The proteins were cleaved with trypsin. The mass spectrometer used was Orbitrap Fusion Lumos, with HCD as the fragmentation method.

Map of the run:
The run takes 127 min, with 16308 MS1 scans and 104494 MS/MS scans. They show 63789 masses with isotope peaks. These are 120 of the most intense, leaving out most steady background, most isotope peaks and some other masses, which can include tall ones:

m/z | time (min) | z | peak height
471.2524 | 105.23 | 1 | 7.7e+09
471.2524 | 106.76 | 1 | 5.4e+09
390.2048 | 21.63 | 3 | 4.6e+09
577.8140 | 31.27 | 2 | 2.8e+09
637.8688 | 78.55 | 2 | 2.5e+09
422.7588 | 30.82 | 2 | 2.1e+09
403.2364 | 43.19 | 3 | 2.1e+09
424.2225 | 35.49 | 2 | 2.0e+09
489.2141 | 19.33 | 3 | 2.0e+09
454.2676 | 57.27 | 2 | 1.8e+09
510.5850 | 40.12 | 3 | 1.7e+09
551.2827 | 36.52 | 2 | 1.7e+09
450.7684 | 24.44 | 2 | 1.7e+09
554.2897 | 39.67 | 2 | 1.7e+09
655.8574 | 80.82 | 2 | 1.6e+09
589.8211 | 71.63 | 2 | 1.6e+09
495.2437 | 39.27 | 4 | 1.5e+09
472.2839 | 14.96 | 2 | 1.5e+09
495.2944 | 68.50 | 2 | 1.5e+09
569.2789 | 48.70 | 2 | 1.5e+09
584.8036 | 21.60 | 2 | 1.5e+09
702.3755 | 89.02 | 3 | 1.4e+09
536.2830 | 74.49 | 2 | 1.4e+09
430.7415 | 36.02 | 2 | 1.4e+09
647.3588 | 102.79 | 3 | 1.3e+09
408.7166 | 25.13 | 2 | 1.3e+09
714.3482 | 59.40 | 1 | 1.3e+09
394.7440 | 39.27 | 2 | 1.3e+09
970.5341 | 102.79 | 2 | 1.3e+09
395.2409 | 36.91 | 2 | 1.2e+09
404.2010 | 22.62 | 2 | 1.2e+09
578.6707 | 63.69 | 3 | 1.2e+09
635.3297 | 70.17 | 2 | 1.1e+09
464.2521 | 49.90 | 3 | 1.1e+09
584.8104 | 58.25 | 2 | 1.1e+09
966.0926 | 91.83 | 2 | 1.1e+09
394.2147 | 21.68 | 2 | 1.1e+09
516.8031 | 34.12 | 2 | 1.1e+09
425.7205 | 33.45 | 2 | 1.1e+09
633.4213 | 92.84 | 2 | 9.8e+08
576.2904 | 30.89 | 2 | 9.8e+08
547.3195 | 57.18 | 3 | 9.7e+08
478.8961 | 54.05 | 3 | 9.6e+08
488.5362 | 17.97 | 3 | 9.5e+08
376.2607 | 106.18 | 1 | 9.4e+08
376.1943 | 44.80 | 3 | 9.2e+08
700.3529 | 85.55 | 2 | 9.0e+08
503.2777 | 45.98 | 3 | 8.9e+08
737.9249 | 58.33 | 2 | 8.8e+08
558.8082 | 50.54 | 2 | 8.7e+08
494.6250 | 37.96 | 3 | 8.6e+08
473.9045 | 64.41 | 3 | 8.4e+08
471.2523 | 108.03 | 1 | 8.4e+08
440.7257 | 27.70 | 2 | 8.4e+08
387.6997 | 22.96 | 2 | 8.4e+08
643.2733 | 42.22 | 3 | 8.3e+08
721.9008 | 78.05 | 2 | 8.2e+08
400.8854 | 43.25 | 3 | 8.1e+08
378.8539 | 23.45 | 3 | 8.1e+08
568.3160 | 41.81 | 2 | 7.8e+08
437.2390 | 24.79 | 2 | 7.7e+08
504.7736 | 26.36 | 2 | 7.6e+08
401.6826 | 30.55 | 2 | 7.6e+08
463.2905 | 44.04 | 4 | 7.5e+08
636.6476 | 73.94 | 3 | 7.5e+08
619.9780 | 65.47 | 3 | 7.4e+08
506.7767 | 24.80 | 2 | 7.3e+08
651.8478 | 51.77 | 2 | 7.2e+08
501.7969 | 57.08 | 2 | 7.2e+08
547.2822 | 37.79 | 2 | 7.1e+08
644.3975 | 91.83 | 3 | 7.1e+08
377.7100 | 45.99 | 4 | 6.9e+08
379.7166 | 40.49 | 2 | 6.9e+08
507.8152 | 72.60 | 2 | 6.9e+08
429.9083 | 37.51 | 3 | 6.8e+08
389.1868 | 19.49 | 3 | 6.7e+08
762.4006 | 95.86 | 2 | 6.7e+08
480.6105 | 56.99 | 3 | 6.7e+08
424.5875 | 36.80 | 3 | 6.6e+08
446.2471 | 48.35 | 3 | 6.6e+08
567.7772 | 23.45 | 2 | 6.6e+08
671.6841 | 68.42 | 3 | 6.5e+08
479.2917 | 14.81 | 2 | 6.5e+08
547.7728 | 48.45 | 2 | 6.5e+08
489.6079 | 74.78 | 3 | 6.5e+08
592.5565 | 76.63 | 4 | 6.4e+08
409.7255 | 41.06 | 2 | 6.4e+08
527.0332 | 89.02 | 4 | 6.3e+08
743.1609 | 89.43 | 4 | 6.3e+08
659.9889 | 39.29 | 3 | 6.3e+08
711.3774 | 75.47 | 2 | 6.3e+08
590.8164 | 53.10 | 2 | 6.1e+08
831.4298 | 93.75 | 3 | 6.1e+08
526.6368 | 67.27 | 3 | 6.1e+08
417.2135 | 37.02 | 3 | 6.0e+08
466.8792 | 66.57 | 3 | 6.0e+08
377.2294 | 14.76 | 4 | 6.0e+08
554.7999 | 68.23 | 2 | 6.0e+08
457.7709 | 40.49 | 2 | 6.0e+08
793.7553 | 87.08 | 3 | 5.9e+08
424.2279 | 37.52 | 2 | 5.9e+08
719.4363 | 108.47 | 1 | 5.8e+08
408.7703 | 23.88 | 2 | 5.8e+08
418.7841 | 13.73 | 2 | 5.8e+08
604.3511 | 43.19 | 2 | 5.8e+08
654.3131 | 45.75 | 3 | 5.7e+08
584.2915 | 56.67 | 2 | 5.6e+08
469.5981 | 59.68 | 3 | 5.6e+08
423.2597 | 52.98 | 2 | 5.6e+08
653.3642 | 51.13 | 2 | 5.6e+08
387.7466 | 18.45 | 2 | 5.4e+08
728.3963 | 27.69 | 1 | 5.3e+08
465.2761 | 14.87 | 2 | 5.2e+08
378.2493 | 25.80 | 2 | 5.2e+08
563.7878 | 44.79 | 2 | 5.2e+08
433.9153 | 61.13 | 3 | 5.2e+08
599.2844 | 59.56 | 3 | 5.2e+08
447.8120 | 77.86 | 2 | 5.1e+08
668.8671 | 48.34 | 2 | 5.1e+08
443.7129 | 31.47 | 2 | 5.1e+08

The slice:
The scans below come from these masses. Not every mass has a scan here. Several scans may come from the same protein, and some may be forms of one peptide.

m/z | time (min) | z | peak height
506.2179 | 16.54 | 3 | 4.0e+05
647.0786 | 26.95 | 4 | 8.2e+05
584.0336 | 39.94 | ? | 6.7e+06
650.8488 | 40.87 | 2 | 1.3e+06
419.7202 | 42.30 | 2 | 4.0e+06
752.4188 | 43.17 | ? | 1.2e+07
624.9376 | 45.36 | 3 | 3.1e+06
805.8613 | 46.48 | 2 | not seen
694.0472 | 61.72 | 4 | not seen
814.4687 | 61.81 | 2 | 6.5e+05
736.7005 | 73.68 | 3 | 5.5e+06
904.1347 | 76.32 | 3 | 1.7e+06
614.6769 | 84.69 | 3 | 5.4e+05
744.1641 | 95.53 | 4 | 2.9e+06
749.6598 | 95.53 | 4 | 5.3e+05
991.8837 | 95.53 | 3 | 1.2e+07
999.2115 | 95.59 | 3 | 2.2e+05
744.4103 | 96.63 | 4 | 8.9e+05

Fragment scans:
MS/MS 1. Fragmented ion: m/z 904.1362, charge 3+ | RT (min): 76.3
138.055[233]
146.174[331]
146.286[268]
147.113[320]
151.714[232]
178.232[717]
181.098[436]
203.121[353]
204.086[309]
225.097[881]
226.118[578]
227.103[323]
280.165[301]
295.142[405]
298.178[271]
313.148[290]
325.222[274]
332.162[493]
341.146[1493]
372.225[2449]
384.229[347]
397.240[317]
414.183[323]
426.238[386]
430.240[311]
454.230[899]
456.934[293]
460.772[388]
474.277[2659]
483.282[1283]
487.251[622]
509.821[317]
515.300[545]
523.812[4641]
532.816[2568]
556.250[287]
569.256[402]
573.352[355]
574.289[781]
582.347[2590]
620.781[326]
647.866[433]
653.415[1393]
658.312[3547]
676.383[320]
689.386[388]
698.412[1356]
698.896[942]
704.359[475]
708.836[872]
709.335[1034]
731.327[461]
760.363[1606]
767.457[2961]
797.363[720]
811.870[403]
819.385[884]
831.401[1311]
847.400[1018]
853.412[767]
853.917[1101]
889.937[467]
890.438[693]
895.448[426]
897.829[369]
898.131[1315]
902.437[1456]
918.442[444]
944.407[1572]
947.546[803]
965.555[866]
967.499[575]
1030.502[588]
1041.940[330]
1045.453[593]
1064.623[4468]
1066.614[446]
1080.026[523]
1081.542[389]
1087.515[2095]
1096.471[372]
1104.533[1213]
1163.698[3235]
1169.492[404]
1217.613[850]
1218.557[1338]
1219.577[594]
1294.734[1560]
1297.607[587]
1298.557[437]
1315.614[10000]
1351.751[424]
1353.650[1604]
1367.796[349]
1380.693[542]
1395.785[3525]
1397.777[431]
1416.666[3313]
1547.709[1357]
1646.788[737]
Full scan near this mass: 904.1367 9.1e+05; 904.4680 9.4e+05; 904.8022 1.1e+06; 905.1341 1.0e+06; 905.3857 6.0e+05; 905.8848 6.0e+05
Sequence: IRVNAVNPTVVMTPMGQAAWSDPQK, 99%
Marked peaks: 147.113 is y1; 372.225 is y3; 487.251 is y4; 574.289 is y5; 760.363 is y6; 831.401 is y7; 902.437 is y8; 1030.502 is y9; 1087.515 is y10; 1218.557 is y11; 1315.614 is y12; 658.312 is y12^2+; 1416.666 is y13; 708.836 is y13^2+; 1547.709 is y14; 1646.788 is y15; 653.415 is b6; 767.457 is b7; 384.229 is b7^2+; 965.555 is b9; 483.282 is b9^2+; 1064.623 is b10; 532.816 is b10^2+; 1163.698 is b11; 582.347 is b11^2+; 1294.734 is b12; 647.866 is b12^2+; 1395.785 is b13; 1297.607 is y12-H2O; 947.546 is b9-H2O; 474.277 is b9-H2O^2+; 523.812 is b10-H2O^2+; 573.352 is b11-H2O^2+; 689.386 is b13-H2O^2+; 967.499 is b19-NH3^2+; 1367.796 is a13; 898.131 is parent-H2O^3+; 226.118 is int PQ; 280.165 is int PTV-H2O; 298.178 is int PTV; 332.162 is int VMT; 341.146 is int DPQ; 414.183 is int PMGQ; 709.335 is y13^2+ 13C

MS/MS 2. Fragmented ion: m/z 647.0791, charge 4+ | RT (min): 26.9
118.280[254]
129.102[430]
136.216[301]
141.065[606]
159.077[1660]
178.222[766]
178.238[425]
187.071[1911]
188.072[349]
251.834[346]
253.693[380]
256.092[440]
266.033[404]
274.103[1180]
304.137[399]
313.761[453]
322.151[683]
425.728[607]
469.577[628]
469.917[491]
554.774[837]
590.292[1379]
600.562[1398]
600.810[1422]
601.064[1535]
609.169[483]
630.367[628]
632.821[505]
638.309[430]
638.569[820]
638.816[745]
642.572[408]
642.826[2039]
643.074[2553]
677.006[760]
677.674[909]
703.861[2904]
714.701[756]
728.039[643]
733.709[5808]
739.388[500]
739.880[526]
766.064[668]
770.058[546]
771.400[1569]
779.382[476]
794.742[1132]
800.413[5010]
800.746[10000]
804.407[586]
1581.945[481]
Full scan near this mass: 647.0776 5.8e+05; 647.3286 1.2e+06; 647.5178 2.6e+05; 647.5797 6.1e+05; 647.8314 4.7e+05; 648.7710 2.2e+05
Sequence: GESLGIRHEEAPGHRPTTNPNTSK, 90%
Marked peaks: 703.861 is y13^2+; 469.577 is y13^3+; 739.388 is y14^2+; 677.006 is y18^3+; 714.701 is y19^3+; 733.709 is y20^3+; 771.400 is y21^3+; 800.413 is y22^3+; 600.562 is y22^4+; 632.821 is y23^4+; 187.071 is b2; 274.103 is b3; 425.728 is b8^2+; 554.774 is b10^2+; 590.292 is b11^2+; 638.816 is b12^2+; 129.102 is y1-H2O; 256.092 is b3-H2O; 159.077 is a2; 642.572 is parent-H2O^4+; 642.826 is parent-NH3^4+; 600.810 is y22^4+ 13C; 601.064 is y22^4+ 13C2; 643.074 is parent-NH3^4+ 13C; 800.746 is y22^3+ 13C

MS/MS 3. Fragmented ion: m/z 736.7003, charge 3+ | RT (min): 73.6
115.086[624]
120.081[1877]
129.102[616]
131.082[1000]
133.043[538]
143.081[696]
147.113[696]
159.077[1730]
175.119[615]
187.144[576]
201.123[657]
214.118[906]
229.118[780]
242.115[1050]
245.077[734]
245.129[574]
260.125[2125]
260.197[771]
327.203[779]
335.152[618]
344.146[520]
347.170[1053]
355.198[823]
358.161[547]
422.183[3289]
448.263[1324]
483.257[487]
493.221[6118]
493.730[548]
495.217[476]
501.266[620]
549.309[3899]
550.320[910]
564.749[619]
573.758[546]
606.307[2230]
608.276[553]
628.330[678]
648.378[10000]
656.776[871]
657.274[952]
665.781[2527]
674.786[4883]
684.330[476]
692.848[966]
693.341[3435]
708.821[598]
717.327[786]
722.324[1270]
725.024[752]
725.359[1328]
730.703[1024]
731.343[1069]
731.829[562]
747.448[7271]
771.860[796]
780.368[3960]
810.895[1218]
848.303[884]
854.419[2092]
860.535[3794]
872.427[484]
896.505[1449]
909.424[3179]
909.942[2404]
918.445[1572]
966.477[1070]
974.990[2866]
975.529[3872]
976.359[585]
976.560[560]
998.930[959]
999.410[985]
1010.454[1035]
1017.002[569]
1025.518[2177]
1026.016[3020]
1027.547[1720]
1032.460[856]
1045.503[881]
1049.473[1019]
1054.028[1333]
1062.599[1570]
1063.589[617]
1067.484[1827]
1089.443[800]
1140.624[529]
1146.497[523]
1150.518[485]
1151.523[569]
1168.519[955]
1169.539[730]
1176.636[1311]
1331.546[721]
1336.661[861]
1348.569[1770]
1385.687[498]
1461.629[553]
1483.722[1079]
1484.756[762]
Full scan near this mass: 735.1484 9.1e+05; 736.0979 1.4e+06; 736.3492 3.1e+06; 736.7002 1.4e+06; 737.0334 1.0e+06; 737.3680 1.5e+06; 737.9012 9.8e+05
Sequence: TGTLQSHFC(+57.02)NSDLVVTGMIK, 99%
Marked peaks: 147.113 is y1; 260.197 is y2; 448.263 is y4; 549.309 is y5; 648.378 is y6; 747.448 is y7; 860.535 is y8; 1062.599 is y10; 1176.636 is y11; 1336.661 is y12; 1483.722 is y13; 810.895 is y14^2+; 854.419 is y15^2+; 918.445 is y16^2+; 974.990 is y17^2+; 1025.518 is y18^2+; 1054.028 is y19^2+; 159.077 is b2; 260.125 is b3; 501.266 is b5; 725.359 is b7; 872.427 is b8; 1032.460 is b9; 1146.497 is b10; 573.758 is b10^2+; 1348.569 is b12; 674.786 is b12^2+; 1461.629 is b13; 909.424 is b17^2+; 129.102 is y1-H2O; 909.942 is y16-NH3^2+; 966.477 is y17-NH3^2+; 1017.002 is y18-NH3^2+; 1045.503 is y19-NH3^2+; 242.115 is b3-H2O; 355.198 is b4-H2O; 483.257 is b5-H2O; 564.749 is b10-H2O^2+; 608.276 is b11-H2O^2+; 1331.546 is b12-NH3; 665.781 is b12-H2O^2+; 722.324 is b13-H2O^2+; 771.860 is b14-H2O^2+; 131.082 is a2; 730.703 is parent-H2O^3+; 201.123 is int VT; 229.118 is int DL; 120.081 is F immonium; 133.043 is C(cam) immonium; 1026.016 is y18^2+ 13C

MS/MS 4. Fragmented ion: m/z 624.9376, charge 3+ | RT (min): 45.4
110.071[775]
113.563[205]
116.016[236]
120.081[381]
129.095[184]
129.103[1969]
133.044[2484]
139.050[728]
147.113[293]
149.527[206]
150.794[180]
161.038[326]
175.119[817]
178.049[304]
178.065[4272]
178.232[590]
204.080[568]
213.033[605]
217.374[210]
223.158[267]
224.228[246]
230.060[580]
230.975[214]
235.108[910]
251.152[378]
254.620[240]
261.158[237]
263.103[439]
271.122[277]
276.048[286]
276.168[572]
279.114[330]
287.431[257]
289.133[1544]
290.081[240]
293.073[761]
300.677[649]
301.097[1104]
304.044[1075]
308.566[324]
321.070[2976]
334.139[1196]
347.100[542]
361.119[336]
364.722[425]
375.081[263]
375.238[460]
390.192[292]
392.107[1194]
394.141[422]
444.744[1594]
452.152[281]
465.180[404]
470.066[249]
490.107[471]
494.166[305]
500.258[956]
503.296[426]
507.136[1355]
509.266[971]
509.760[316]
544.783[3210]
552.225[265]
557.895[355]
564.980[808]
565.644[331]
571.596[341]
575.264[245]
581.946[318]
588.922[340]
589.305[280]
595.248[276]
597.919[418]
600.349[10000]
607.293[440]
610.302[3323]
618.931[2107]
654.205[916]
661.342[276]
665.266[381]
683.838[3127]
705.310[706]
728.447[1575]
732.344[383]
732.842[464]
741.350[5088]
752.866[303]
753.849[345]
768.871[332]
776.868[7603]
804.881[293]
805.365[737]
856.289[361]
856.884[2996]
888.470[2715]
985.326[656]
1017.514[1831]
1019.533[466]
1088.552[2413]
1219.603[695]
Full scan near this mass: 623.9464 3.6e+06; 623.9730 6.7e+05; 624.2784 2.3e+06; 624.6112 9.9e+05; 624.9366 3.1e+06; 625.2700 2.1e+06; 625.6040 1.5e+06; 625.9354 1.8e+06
Sequence: C(+57.02)C(+57.02)ADFMAEC(+57.02)KPQVTR, 99%
Marked peaks: 175.119 is y1; 276.168 is y2; 375.238 is y3; 503.296 is y4; 600.349 is y5; 300.677 is y5^2+; 728.447 is y6; 364.722 is y6^2+; 888.470 is y7; 444.744 is y7^2+; 1017.514 is y8; 509.266 is y8^2+; 1088.552 is y9; 544.783 is y9^2+; 1219.603 is y10; 610.302 is y10^2+; 683.838 is y11^2+; 741.350 is y12^2+; 776.868 is y13^2+; 856.884 is y14^2+; 571.596 is y14^3+; 321.070 is b2; 392.107 is b3; 507.136 is b4; 654.205 is b5; 856.289 is b7; 985.326 is b8; 500.258 is y8-H2O^2+; 732.344 is y12-H2O^2+; 732.842 is y12-NH3^2+; 133.044 is a1; 293.073 is a2; 618.931 is parent-H2O^3+; 235.108 is int DF-CO; 263.103 is int DF; 289.133 is int C(+57.02)K; 290.081 is int EC(+57.02); 334.139 is int ADF; 361.119 is int AEC(+57.02); 465.180 is int ADFM; 120.081 is F immonium

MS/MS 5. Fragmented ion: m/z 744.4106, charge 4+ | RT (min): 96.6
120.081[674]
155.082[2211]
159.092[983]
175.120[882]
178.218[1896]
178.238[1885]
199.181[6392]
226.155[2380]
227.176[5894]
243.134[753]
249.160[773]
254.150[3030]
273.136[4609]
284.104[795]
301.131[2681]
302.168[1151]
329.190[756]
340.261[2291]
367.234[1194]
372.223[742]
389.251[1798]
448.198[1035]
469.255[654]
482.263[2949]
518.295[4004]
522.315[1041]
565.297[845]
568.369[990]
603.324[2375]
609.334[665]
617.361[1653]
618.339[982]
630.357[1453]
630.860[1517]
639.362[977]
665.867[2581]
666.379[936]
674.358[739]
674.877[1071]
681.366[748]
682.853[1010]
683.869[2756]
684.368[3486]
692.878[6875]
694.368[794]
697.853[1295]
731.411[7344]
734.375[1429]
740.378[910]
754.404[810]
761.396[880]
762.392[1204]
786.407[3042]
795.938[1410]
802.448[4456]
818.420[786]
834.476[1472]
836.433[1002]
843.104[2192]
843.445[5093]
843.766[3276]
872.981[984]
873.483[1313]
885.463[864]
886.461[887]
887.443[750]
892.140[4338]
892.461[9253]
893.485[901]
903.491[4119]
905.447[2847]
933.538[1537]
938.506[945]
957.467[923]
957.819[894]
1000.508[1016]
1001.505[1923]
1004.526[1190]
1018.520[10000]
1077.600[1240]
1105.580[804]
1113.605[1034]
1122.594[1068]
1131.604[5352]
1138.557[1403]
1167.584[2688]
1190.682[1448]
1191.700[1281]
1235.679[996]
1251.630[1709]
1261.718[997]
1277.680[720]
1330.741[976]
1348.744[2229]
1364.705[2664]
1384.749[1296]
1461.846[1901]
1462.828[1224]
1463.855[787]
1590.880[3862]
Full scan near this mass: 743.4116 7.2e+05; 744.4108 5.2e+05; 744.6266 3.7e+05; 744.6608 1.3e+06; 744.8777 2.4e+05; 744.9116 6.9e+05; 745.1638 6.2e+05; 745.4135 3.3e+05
Sequence: LLLLDLSHN(+0.98)GLSALEPGVLDTANVETLR, 90%
Marked peaks: 175.120 is y1; 389.251 is y3; 518.295 is y4; 617.361 is y5; 731.411 is y6; 802.448 is y7; 903.491 is y8; 1018.520 is y9; 1131.604 is y10; 1384.749 is y13; 692.878 is y13^2+; 227.176 is b2; 340.261 is b3; 568.369 is b5; 1077.600 is b10; 1190.682 is b11; 639.362 is b12^2+; 1348.744 is b13; 674.877 is b13^2+; 1461.846 is b14; 1590.880 is b15; 795.938 is b15^2+; 872.981 is b17^2+; 372.223 is y3-NH3; 886.461 is y8-NH3; 1000.508 is y9-H2O; 683.869 is y13-H2O^2+; 684.368 is y13-NH3^2+; 630.357 is b12-H2O^2+; 1330.741 is b13-H2O; 199.181 is a2; 155.082 is int PG; 243.134 is int LE; 254.150 is int PGV; 367.234 is int PGVL; 482.263 is int PGVLD; 630.860 is b12-H2O^2+ 13C; 873.483 is b17^2+ 13C

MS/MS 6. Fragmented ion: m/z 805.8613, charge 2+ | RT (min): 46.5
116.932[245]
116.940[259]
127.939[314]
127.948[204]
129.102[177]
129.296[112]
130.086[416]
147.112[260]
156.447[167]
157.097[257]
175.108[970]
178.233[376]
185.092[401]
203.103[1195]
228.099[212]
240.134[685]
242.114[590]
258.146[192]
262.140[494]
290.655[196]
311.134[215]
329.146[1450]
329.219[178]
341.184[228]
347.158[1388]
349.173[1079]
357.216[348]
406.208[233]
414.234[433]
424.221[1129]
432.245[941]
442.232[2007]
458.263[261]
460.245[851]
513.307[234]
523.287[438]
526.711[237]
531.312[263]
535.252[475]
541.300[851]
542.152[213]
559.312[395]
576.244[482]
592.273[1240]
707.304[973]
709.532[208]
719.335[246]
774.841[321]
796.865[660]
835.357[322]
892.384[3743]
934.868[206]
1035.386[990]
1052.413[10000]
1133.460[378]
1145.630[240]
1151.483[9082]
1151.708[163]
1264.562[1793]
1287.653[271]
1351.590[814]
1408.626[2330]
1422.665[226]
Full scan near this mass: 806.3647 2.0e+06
Sequence: TTGSIVC(+57.02)GQDGWSDK, 99%
Marked peaks: 147.112 is y1; 262.140 is y2; 349.173 is y3; 535.252 is y4; 592.273 is y5; 707.304 is y6; 835.357 is y7; 892.384 is y8; 1052.413 is y9; 526.711 is y9^2+; 1151.483 is y10; 576.244 is y10^2+; 1264.562 is y11; 1351.590 is y12; 1408.626 is y13; 203.103 is b2; 347.158 is b4; 460.245 is b5; 559.312 is b6; 719.335 is b7; 129.102 is y1-H2O; 130.086 is y1-NH3; 1035.386 is y9-NH3; 1133.460 is y10-H2O; 185.092 is b2-H2O; 242.114 is b3-H2O; 329.146 is b4-H2O; 442.232 is b5-H2O; 541.300 is b6-H2O; 175.108 is a2; 432.245 is a5; 531.312 is a6; 796.865 is parent-H2O^2+; 240.134 is int GSI-H2O; 258.146 is int GSI; 357.216 is int GSIV

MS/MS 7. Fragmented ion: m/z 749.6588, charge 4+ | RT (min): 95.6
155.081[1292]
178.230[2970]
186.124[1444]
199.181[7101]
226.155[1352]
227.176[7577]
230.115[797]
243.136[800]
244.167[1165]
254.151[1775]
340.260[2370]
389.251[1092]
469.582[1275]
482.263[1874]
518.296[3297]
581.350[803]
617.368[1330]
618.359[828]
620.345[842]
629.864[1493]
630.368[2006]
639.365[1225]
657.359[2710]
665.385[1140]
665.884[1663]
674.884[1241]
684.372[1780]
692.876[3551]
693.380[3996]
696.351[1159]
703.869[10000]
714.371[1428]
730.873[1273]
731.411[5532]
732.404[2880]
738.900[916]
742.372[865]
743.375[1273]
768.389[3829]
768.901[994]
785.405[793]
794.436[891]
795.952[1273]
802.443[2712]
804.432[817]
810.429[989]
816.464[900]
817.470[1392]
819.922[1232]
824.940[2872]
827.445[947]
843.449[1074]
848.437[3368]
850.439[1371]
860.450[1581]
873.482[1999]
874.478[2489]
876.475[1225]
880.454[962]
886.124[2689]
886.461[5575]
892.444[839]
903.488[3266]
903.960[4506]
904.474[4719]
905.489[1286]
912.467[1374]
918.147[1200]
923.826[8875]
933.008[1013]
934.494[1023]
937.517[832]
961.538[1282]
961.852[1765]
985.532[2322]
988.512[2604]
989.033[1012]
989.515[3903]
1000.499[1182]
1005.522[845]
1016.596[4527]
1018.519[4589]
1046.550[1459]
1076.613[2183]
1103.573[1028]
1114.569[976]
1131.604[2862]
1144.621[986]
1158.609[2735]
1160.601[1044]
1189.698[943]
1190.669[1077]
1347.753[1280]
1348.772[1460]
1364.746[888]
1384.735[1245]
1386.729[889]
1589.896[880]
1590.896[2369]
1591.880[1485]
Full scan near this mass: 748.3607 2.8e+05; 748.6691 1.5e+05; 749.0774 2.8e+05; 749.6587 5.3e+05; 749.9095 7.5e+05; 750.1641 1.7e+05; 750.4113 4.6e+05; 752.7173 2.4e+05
Against scan 5, the neutral mass is about 20.99 Da heavier. Recurring here: that scan's y5, y6, y7, y8, y9, y10, y13 and y13^2+.
Sequence: LLLLDLSHNGLSALEPGVLDTANVETLR and a sodium ion in place of a proton (+21.982 Da), position not fixed by the fragments, 90%
Marked peaks: 389.251 is y3; 518.296 is y4; 617.368 is y5; 731.411 is y6; 802.443 is y7; 903.488 is y8; 1018.519 is y9; 1131.604 is y10; 1384.735 is y13; 692.876 is y13^2+; 768.389 is y14^2+; 824.940 is y15^2+; 860.450 is y16^2+; 903.960 is y17^2+; 989.033 is y19^2+; 1114.569 is y21^2+; 743.375 is y21^3+; 848.437 is y24^3+; 886.124 is y25^3+; 923.826 is y26^3+; 227.176 is b2; 340.260 is b3; 1076.613 is b10; 1189.698 is b11; 1347.753 is b13; 933.008 is b18^2+; 186.124 is y3-H2O^2+; 714.371 is y6-NH3; 785.405 is y7-NH3; 886.461 is y8-NH3; 1000.499 is y9-H2O; 684.372 is y13-NH3^2+; 629.864 is b12-H2O^2+; 665.385 is b13-H2O^2+; 665.884 is b13-NH3^2+; 874.478 is b17-H2O^2+; 199.181 is a2; 155.081 is int PG; 254.151 is int PGV; 482.263 is int PGVLD; 630.368 is b12-H2O^2+ 13C; 693.380 is y13^2+ 13C

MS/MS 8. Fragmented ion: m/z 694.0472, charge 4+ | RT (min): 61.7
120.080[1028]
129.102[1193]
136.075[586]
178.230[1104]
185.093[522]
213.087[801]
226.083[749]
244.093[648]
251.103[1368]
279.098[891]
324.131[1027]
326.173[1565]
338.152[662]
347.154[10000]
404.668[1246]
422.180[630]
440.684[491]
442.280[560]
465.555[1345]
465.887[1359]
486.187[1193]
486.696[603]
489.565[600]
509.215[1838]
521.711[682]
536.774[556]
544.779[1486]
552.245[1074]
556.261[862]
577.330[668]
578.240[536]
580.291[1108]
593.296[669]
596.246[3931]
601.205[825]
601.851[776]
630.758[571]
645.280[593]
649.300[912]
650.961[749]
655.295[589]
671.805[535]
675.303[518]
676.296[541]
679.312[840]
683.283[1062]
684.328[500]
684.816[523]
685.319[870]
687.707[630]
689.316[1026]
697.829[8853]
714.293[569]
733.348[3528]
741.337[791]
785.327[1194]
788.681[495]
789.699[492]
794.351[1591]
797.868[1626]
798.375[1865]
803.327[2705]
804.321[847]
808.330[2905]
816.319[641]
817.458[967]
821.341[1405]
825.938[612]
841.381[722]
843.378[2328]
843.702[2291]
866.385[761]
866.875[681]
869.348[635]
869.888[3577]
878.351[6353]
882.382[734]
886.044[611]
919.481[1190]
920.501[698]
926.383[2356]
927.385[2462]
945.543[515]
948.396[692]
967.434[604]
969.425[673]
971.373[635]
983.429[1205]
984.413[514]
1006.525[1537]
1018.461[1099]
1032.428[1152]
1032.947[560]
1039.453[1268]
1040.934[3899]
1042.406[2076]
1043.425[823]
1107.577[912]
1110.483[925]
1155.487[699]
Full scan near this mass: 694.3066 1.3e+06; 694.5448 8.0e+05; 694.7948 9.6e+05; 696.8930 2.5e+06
Sequence: GEHLDMC(+57.02)QALSC(+57.02)HTDPLDPSSC(+57.02)SR, 99%
Marked peaks: 422.180 is y3; 509.215 is y4; 596.246 is y5; 347.154 is y6^2+; 808.330 is y7; 404.668 is y7^2+; 1018.461 is y9; 866.385 is y15^2+; 324.131 is b3; 552.245 is b5; 683.283 is b6; 971.373 is b8; 486.187 is b8^2+; 1042.406 is b9; 521.711 is b9^2+; 1155.487 is b10; 578.240 is b10^2+; 878.351 is b15^2+; 983.429 is b17^2+; 1040.934 is b18^2+; 338.152 is y6-H2O^2+; 869.348 is b15-H2O^2+; 1032.428 is b18-NH3^2+; 326.173 is int DPL

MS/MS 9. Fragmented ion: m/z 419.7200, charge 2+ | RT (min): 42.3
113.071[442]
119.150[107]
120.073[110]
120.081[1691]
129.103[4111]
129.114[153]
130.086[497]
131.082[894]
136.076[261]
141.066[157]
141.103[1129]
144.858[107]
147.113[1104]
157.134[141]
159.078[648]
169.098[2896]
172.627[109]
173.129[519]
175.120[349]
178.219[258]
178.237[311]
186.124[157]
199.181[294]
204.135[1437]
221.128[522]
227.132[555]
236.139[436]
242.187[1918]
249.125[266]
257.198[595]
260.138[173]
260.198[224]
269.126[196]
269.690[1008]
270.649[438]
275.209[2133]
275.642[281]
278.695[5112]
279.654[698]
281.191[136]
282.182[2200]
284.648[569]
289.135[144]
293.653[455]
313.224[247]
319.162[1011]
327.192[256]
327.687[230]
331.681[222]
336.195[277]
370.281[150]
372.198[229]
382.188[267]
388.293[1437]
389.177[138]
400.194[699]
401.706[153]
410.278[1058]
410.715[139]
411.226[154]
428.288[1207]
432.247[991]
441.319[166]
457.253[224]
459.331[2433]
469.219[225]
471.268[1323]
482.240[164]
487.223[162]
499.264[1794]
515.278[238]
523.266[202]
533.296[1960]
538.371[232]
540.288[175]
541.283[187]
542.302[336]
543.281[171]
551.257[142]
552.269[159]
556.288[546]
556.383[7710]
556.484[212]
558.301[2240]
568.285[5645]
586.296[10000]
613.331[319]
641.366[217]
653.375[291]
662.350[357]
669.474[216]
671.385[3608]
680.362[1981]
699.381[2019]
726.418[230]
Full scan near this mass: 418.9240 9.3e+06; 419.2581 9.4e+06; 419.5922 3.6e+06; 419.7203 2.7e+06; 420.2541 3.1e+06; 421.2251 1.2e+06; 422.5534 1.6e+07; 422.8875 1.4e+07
Sequence: GTFTLDGK, 90%
Marked peaks: 147.113 is y1; 204.135 is y2; 319.162 is y3; 432.247 is y4; 533.296 is y5; 680.362 is y6; 159.078 is b2; 129.103 is y1-H2O; 130.086 is y1-NH3; 186.124 is y2-H2O; 662.350 is y6-H2O; 331.681 is y6-H2O^2+; 141.066 is b2-H2O; 131.082 is a2; 410.715 is parent-H2O^2+; 120.081 is F immonium

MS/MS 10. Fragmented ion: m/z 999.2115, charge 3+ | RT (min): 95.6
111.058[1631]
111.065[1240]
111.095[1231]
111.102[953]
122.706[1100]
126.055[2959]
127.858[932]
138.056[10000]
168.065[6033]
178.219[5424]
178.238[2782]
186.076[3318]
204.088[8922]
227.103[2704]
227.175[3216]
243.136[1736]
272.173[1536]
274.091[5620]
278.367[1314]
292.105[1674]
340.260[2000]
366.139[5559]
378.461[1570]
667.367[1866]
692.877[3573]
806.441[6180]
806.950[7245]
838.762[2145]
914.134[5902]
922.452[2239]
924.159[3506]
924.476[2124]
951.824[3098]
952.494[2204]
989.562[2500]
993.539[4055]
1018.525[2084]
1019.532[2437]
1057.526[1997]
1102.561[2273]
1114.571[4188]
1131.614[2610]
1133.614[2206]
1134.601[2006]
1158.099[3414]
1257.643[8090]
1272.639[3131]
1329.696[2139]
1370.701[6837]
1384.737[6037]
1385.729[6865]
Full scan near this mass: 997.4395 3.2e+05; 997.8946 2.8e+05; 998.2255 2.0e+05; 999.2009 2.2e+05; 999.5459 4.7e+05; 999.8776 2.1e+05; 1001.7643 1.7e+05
Sequence: LLLLDLSHNGLSALEPGVLDTANVETLR, carrying a sodium ion in place of a proton (+21.982 Da) at an undetermined site, 40%; else something unlisted, 60%
Marked peaks: 1018.525 is y9; 1131.614 is y10; 1384.737 is y13; 692.877 is y13^2+; 1114.571 is y21^2+; 1158.099 is y22^2+; 227.175 is b2; 340.260 is b3; 806.441 is b15^2+; 989.562 is b19^2+; 993.539 is parent-NH3^3+; 806.950 is b15^2+ 13C; 1019.532 is y9 13C; 1385.729 is y13 13C

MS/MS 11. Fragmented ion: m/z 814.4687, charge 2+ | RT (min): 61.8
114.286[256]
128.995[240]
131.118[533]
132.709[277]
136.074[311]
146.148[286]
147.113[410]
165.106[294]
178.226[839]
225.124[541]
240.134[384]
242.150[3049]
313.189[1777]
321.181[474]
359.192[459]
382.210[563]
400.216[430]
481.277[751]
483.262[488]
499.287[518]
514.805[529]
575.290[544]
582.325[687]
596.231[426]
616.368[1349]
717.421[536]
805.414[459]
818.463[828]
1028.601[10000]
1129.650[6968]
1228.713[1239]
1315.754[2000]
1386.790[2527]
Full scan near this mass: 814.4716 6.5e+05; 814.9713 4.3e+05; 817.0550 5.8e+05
Sequence: LQASVTPLTTPVVSSK, 99%
Marked peaks: 147.113 is y1; 321.181 is y3; 616.368 is y6; 717.421 is y7; 818.463 is y8; 1028.601 is y10; 514.805 is y10^2+; 1129.650 is y11; 1228.713 is y12; 1315.754 is y13; 1386.790 is y14; 242.150 is b2; 313.189 is b3; 400.216 is b4; 499.287 is b5; 225.124 is b2-NH3; 382.210 is b4-H2O; 481.277 is b5-H2O; 582.325 is b6-H2O; 359.192 is int ASVT

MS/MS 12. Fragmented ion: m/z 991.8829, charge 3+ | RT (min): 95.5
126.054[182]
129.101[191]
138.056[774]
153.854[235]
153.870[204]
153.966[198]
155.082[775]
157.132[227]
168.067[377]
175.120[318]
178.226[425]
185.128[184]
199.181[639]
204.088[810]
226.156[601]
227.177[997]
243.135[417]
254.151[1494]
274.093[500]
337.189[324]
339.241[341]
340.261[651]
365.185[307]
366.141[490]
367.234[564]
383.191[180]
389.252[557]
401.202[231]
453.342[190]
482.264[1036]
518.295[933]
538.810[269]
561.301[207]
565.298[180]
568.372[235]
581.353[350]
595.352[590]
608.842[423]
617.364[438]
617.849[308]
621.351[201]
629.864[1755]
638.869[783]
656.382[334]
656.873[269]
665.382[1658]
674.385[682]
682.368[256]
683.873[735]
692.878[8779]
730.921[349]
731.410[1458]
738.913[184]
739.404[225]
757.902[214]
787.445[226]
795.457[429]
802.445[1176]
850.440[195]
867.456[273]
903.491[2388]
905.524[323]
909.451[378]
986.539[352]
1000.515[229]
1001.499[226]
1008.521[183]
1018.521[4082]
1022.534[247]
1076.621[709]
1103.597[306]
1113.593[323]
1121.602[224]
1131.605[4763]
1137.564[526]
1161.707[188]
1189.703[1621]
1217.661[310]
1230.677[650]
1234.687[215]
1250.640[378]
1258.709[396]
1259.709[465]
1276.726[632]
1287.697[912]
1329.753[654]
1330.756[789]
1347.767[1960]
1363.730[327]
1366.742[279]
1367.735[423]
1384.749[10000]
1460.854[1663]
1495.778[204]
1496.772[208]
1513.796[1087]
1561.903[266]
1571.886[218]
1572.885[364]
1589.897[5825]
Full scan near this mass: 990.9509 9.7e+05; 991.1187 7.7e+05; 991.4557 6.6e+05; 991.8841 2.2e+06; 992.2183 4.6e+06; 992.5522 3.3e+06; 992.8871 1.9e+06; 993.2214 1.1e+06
Compared with scan 5, the neutral mass is about 0.99 Da lighter. The peaks in common include scan 5's y5, y6, y7, y8, y9, y10, y13 and y13^2+. Moved by the same mass, divided by the ion's charge: scan 5's b10 to 1076.621, b11 to 1189.703, b12^2+ to 638.869, b13 to 1347.767, b13^2+ to 674.385.
Sequence: LLLLDLSHNGLSALEPGVLDTANVETLR, 99%
Marked peaks: 175.120 is y1; 389.252 is y3; 518.295 is y4; 617.364 is y5; 731.410 is y6; 802.445 is y7; 903.491 is y8; 1018.521 is y9; 1131.605 is y10; 1230.677 is y11; 1287.697 is y12; 1384.749 is y13; 692.878 is y13^2+; 1513.796 is y14; 227.177 is b2; 340.261 is b3; 453.342 is b4; 568.372 is b5; 1076.621 is b10; 538.810 is b10^2+; 1189.703 is b11; 595.352 is b11^2+; 1276.726 is b12; 638.869 is b12^2+; 1347.767 is b13; 674.385 is b13^2+; 1460.854 is b14; 1589.897 is b15; 795.457 is b15^2+; 1000.515 is y9-H2O; 1001.499 is y9-NH3; 1113.593 is y10-H2O; 1366.742 is y13-H2O; 683.873 is y13-H2O^2+; 1495.778 is y14-H2O; 1496.772 is y14-NH3; 1259.709 is b12-NH3; 629.864 is b12-H2O^2+; 1329.753 is b13-H2O; 665.382 is b13-H2O^2+; 1571.886 is b15-H2O; 199.181 is a2; 1161.707 is a11; 1561.903 is a15; 155.082 is int PG; 157.132 is int AL-CO; 185.128 is int AL; 243.135 is int LE; 254.151 is int PGV; 367.234 is int PGVL; 383.191 is int EPGV; 401.202 is int SALE; 482.264 is int PGVLD; 1330.756 is b13-H2O 13C; 1367.735 is y13-H2O 13C; 1572.885 is b15-H2O 13C

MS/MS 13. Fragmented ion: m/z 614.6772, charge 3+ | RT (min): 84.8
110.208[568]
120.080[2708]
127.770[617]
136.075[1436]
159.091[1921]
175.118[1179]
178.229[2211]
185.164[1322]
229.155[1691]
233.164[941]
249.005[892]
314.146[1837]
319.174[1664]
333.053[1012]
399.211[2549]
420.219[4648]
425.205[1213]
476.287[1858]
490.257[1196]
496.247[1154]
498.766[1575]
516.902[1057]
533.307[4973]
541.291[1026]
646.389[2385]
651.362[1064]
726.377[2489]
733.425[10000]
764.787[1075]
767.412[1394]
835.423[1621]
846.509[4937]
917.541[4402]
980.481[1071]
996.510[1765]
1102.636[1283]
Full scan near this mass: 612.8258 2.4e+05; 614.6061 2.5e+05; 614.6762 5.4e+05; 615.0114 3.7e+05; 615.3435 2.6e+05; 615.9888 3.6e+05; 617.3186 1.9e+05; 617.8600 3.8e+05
Sequence: QLEAAVGGAQALSLLTGSR, 99%
Marked peaks: 175.118 is y1; 319.174 is y3; 420.219 is y4; 533.307 is y5; 646.389 is y6; 733.425 is y7; 846.509 is y8; 917.541 is y9; 726.377 is b8; 996.510 is b11; 425.205 is b4-NH3; 496.247 is b5-NH3; 314.146 is int GGAQ

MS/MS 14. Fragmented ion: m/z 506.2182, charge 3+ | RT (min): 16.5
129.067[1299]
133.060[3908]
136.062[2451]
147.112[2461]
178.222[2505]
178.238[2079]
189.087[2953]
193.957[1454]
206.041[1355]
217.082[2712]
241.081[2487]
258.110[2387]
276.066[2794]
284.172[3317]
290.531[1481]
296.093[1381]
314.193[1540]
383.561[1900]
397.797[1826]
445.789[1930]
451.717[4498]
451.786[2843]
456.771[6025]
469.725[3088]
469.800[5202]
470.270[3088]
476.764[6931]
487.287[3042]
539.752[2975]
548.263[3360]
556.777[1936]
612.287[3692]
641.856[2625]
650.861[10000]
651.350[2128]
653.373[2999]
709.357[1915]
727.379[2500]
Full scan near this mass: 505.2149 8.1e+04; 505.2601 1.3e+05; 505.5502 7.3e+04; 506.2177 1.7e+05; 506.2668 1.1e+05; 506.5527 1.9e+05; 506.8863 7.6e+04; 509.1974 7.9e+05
Sequence: DC(+57.02)EQEQEQSVHK, 99%
Marked peaks: 147.112 is y1; 284.172 is y2; 470.270 is y4; 727.379 is y6; 556.777 is y9^2+; 276.066 is b2; 709.357 is y6-H2O; 548.263 is y9-NH3^2+; 612.287 is y10-H2O^2+

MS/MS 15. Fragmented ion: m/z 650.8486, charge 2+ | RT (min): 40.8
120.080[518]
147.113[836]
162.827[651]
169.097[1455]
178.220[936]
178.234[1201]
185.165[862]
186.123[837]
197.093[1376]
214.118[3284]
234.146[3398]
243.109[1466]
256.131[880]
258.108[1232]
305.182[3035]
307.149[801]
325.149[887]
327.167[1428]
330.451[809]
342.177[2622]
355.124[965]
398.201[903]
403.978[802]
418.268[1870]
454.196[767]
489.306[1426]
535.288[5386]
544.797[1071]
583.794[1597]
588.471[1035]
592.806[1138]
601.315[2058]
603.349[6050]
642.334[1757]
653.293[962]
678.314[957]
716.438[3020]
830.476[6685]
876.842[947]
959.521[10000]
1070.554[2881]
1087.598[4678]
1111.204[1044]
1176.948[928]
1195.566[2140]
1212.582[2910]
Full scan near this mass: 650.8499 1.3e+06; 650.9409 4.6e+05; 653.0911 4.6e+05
Sequence: VNQENINALASK, 99%
Marked peaks: 147.113 is y1; 234.146 is y2; 305.182 is y3; 418.268 is y4; 489.306 is y5; 603.349 is y6; 716.438 is y7; 830.476 is y8; 959.521 is y9; 601.315 is y11^2+; 214.118 is b2; 342.177 is b3; 1070.554 is y10-NH3; 535.288 is y10-H2O^2+; 592.806 is y11-NH3^2+; 197.093 is b2-NH3; 325.149 is b3-NH3; 454.196 is b4-NH3; 186.123 is a2; 642.334 is parent-NH3^2+; 243.109 is int NQ; 258.108 is int QE

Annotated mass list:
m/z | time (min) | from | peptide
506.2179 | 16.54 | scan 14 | DC(+57.02)EQEQEQSVHK
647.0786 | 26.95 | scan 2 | GESLGIRHEEAPGHRPTTNPNTSK
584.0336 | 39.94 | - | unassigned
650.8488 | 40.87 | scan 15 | VNQENINALASK
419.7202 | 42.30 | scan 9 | GTFTLDGK
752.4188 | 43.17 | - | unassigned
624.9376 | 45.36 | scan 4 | C(+57.02)C(+57.02)ADFMAEC(+57.02)KPQVTR
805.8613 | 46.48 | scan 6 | TTGSIVC(+57.02)GQDGWSDK
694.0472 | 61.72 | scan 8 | GEHLDMC(+57.02)QALSC(+57.02)HTDPLDPSSC(+57.02)SR
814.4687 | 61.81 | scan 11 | LQASVTPLTTPVVSSK
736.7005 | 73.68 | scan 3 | TGTLQSHFC(+57.02)NSDLVVTGMIK
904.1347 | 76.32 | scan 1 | IRVNAVNPTVVMTPMGQAAWSDPQK
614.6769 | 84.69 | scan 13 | QLEAAVGGAQALSLLTGSR
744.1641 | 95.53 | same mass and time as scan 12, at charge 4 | LLLLDLSHNGLSALEPGVLDTANVETLR
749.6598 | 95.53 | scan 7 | LLLLDLSHNGLSALEPGVLDTANVETLR with a sodium ion in place of a proton (+21.982 Da) (unlocalised)
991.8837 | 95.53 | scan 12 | LLLLDLSHNGLSALEPGVLDTANVETLR
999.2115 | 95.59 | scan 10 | LLLLDLSHNGLSALEPGVLDTANVETLR with a sodium ion in place of a proton (+21.982 Da); the site is not settled (only a guess)
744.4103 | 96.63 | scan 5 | LLLLDLSHN(+0.98)GLSALEPGVLDTANVETLR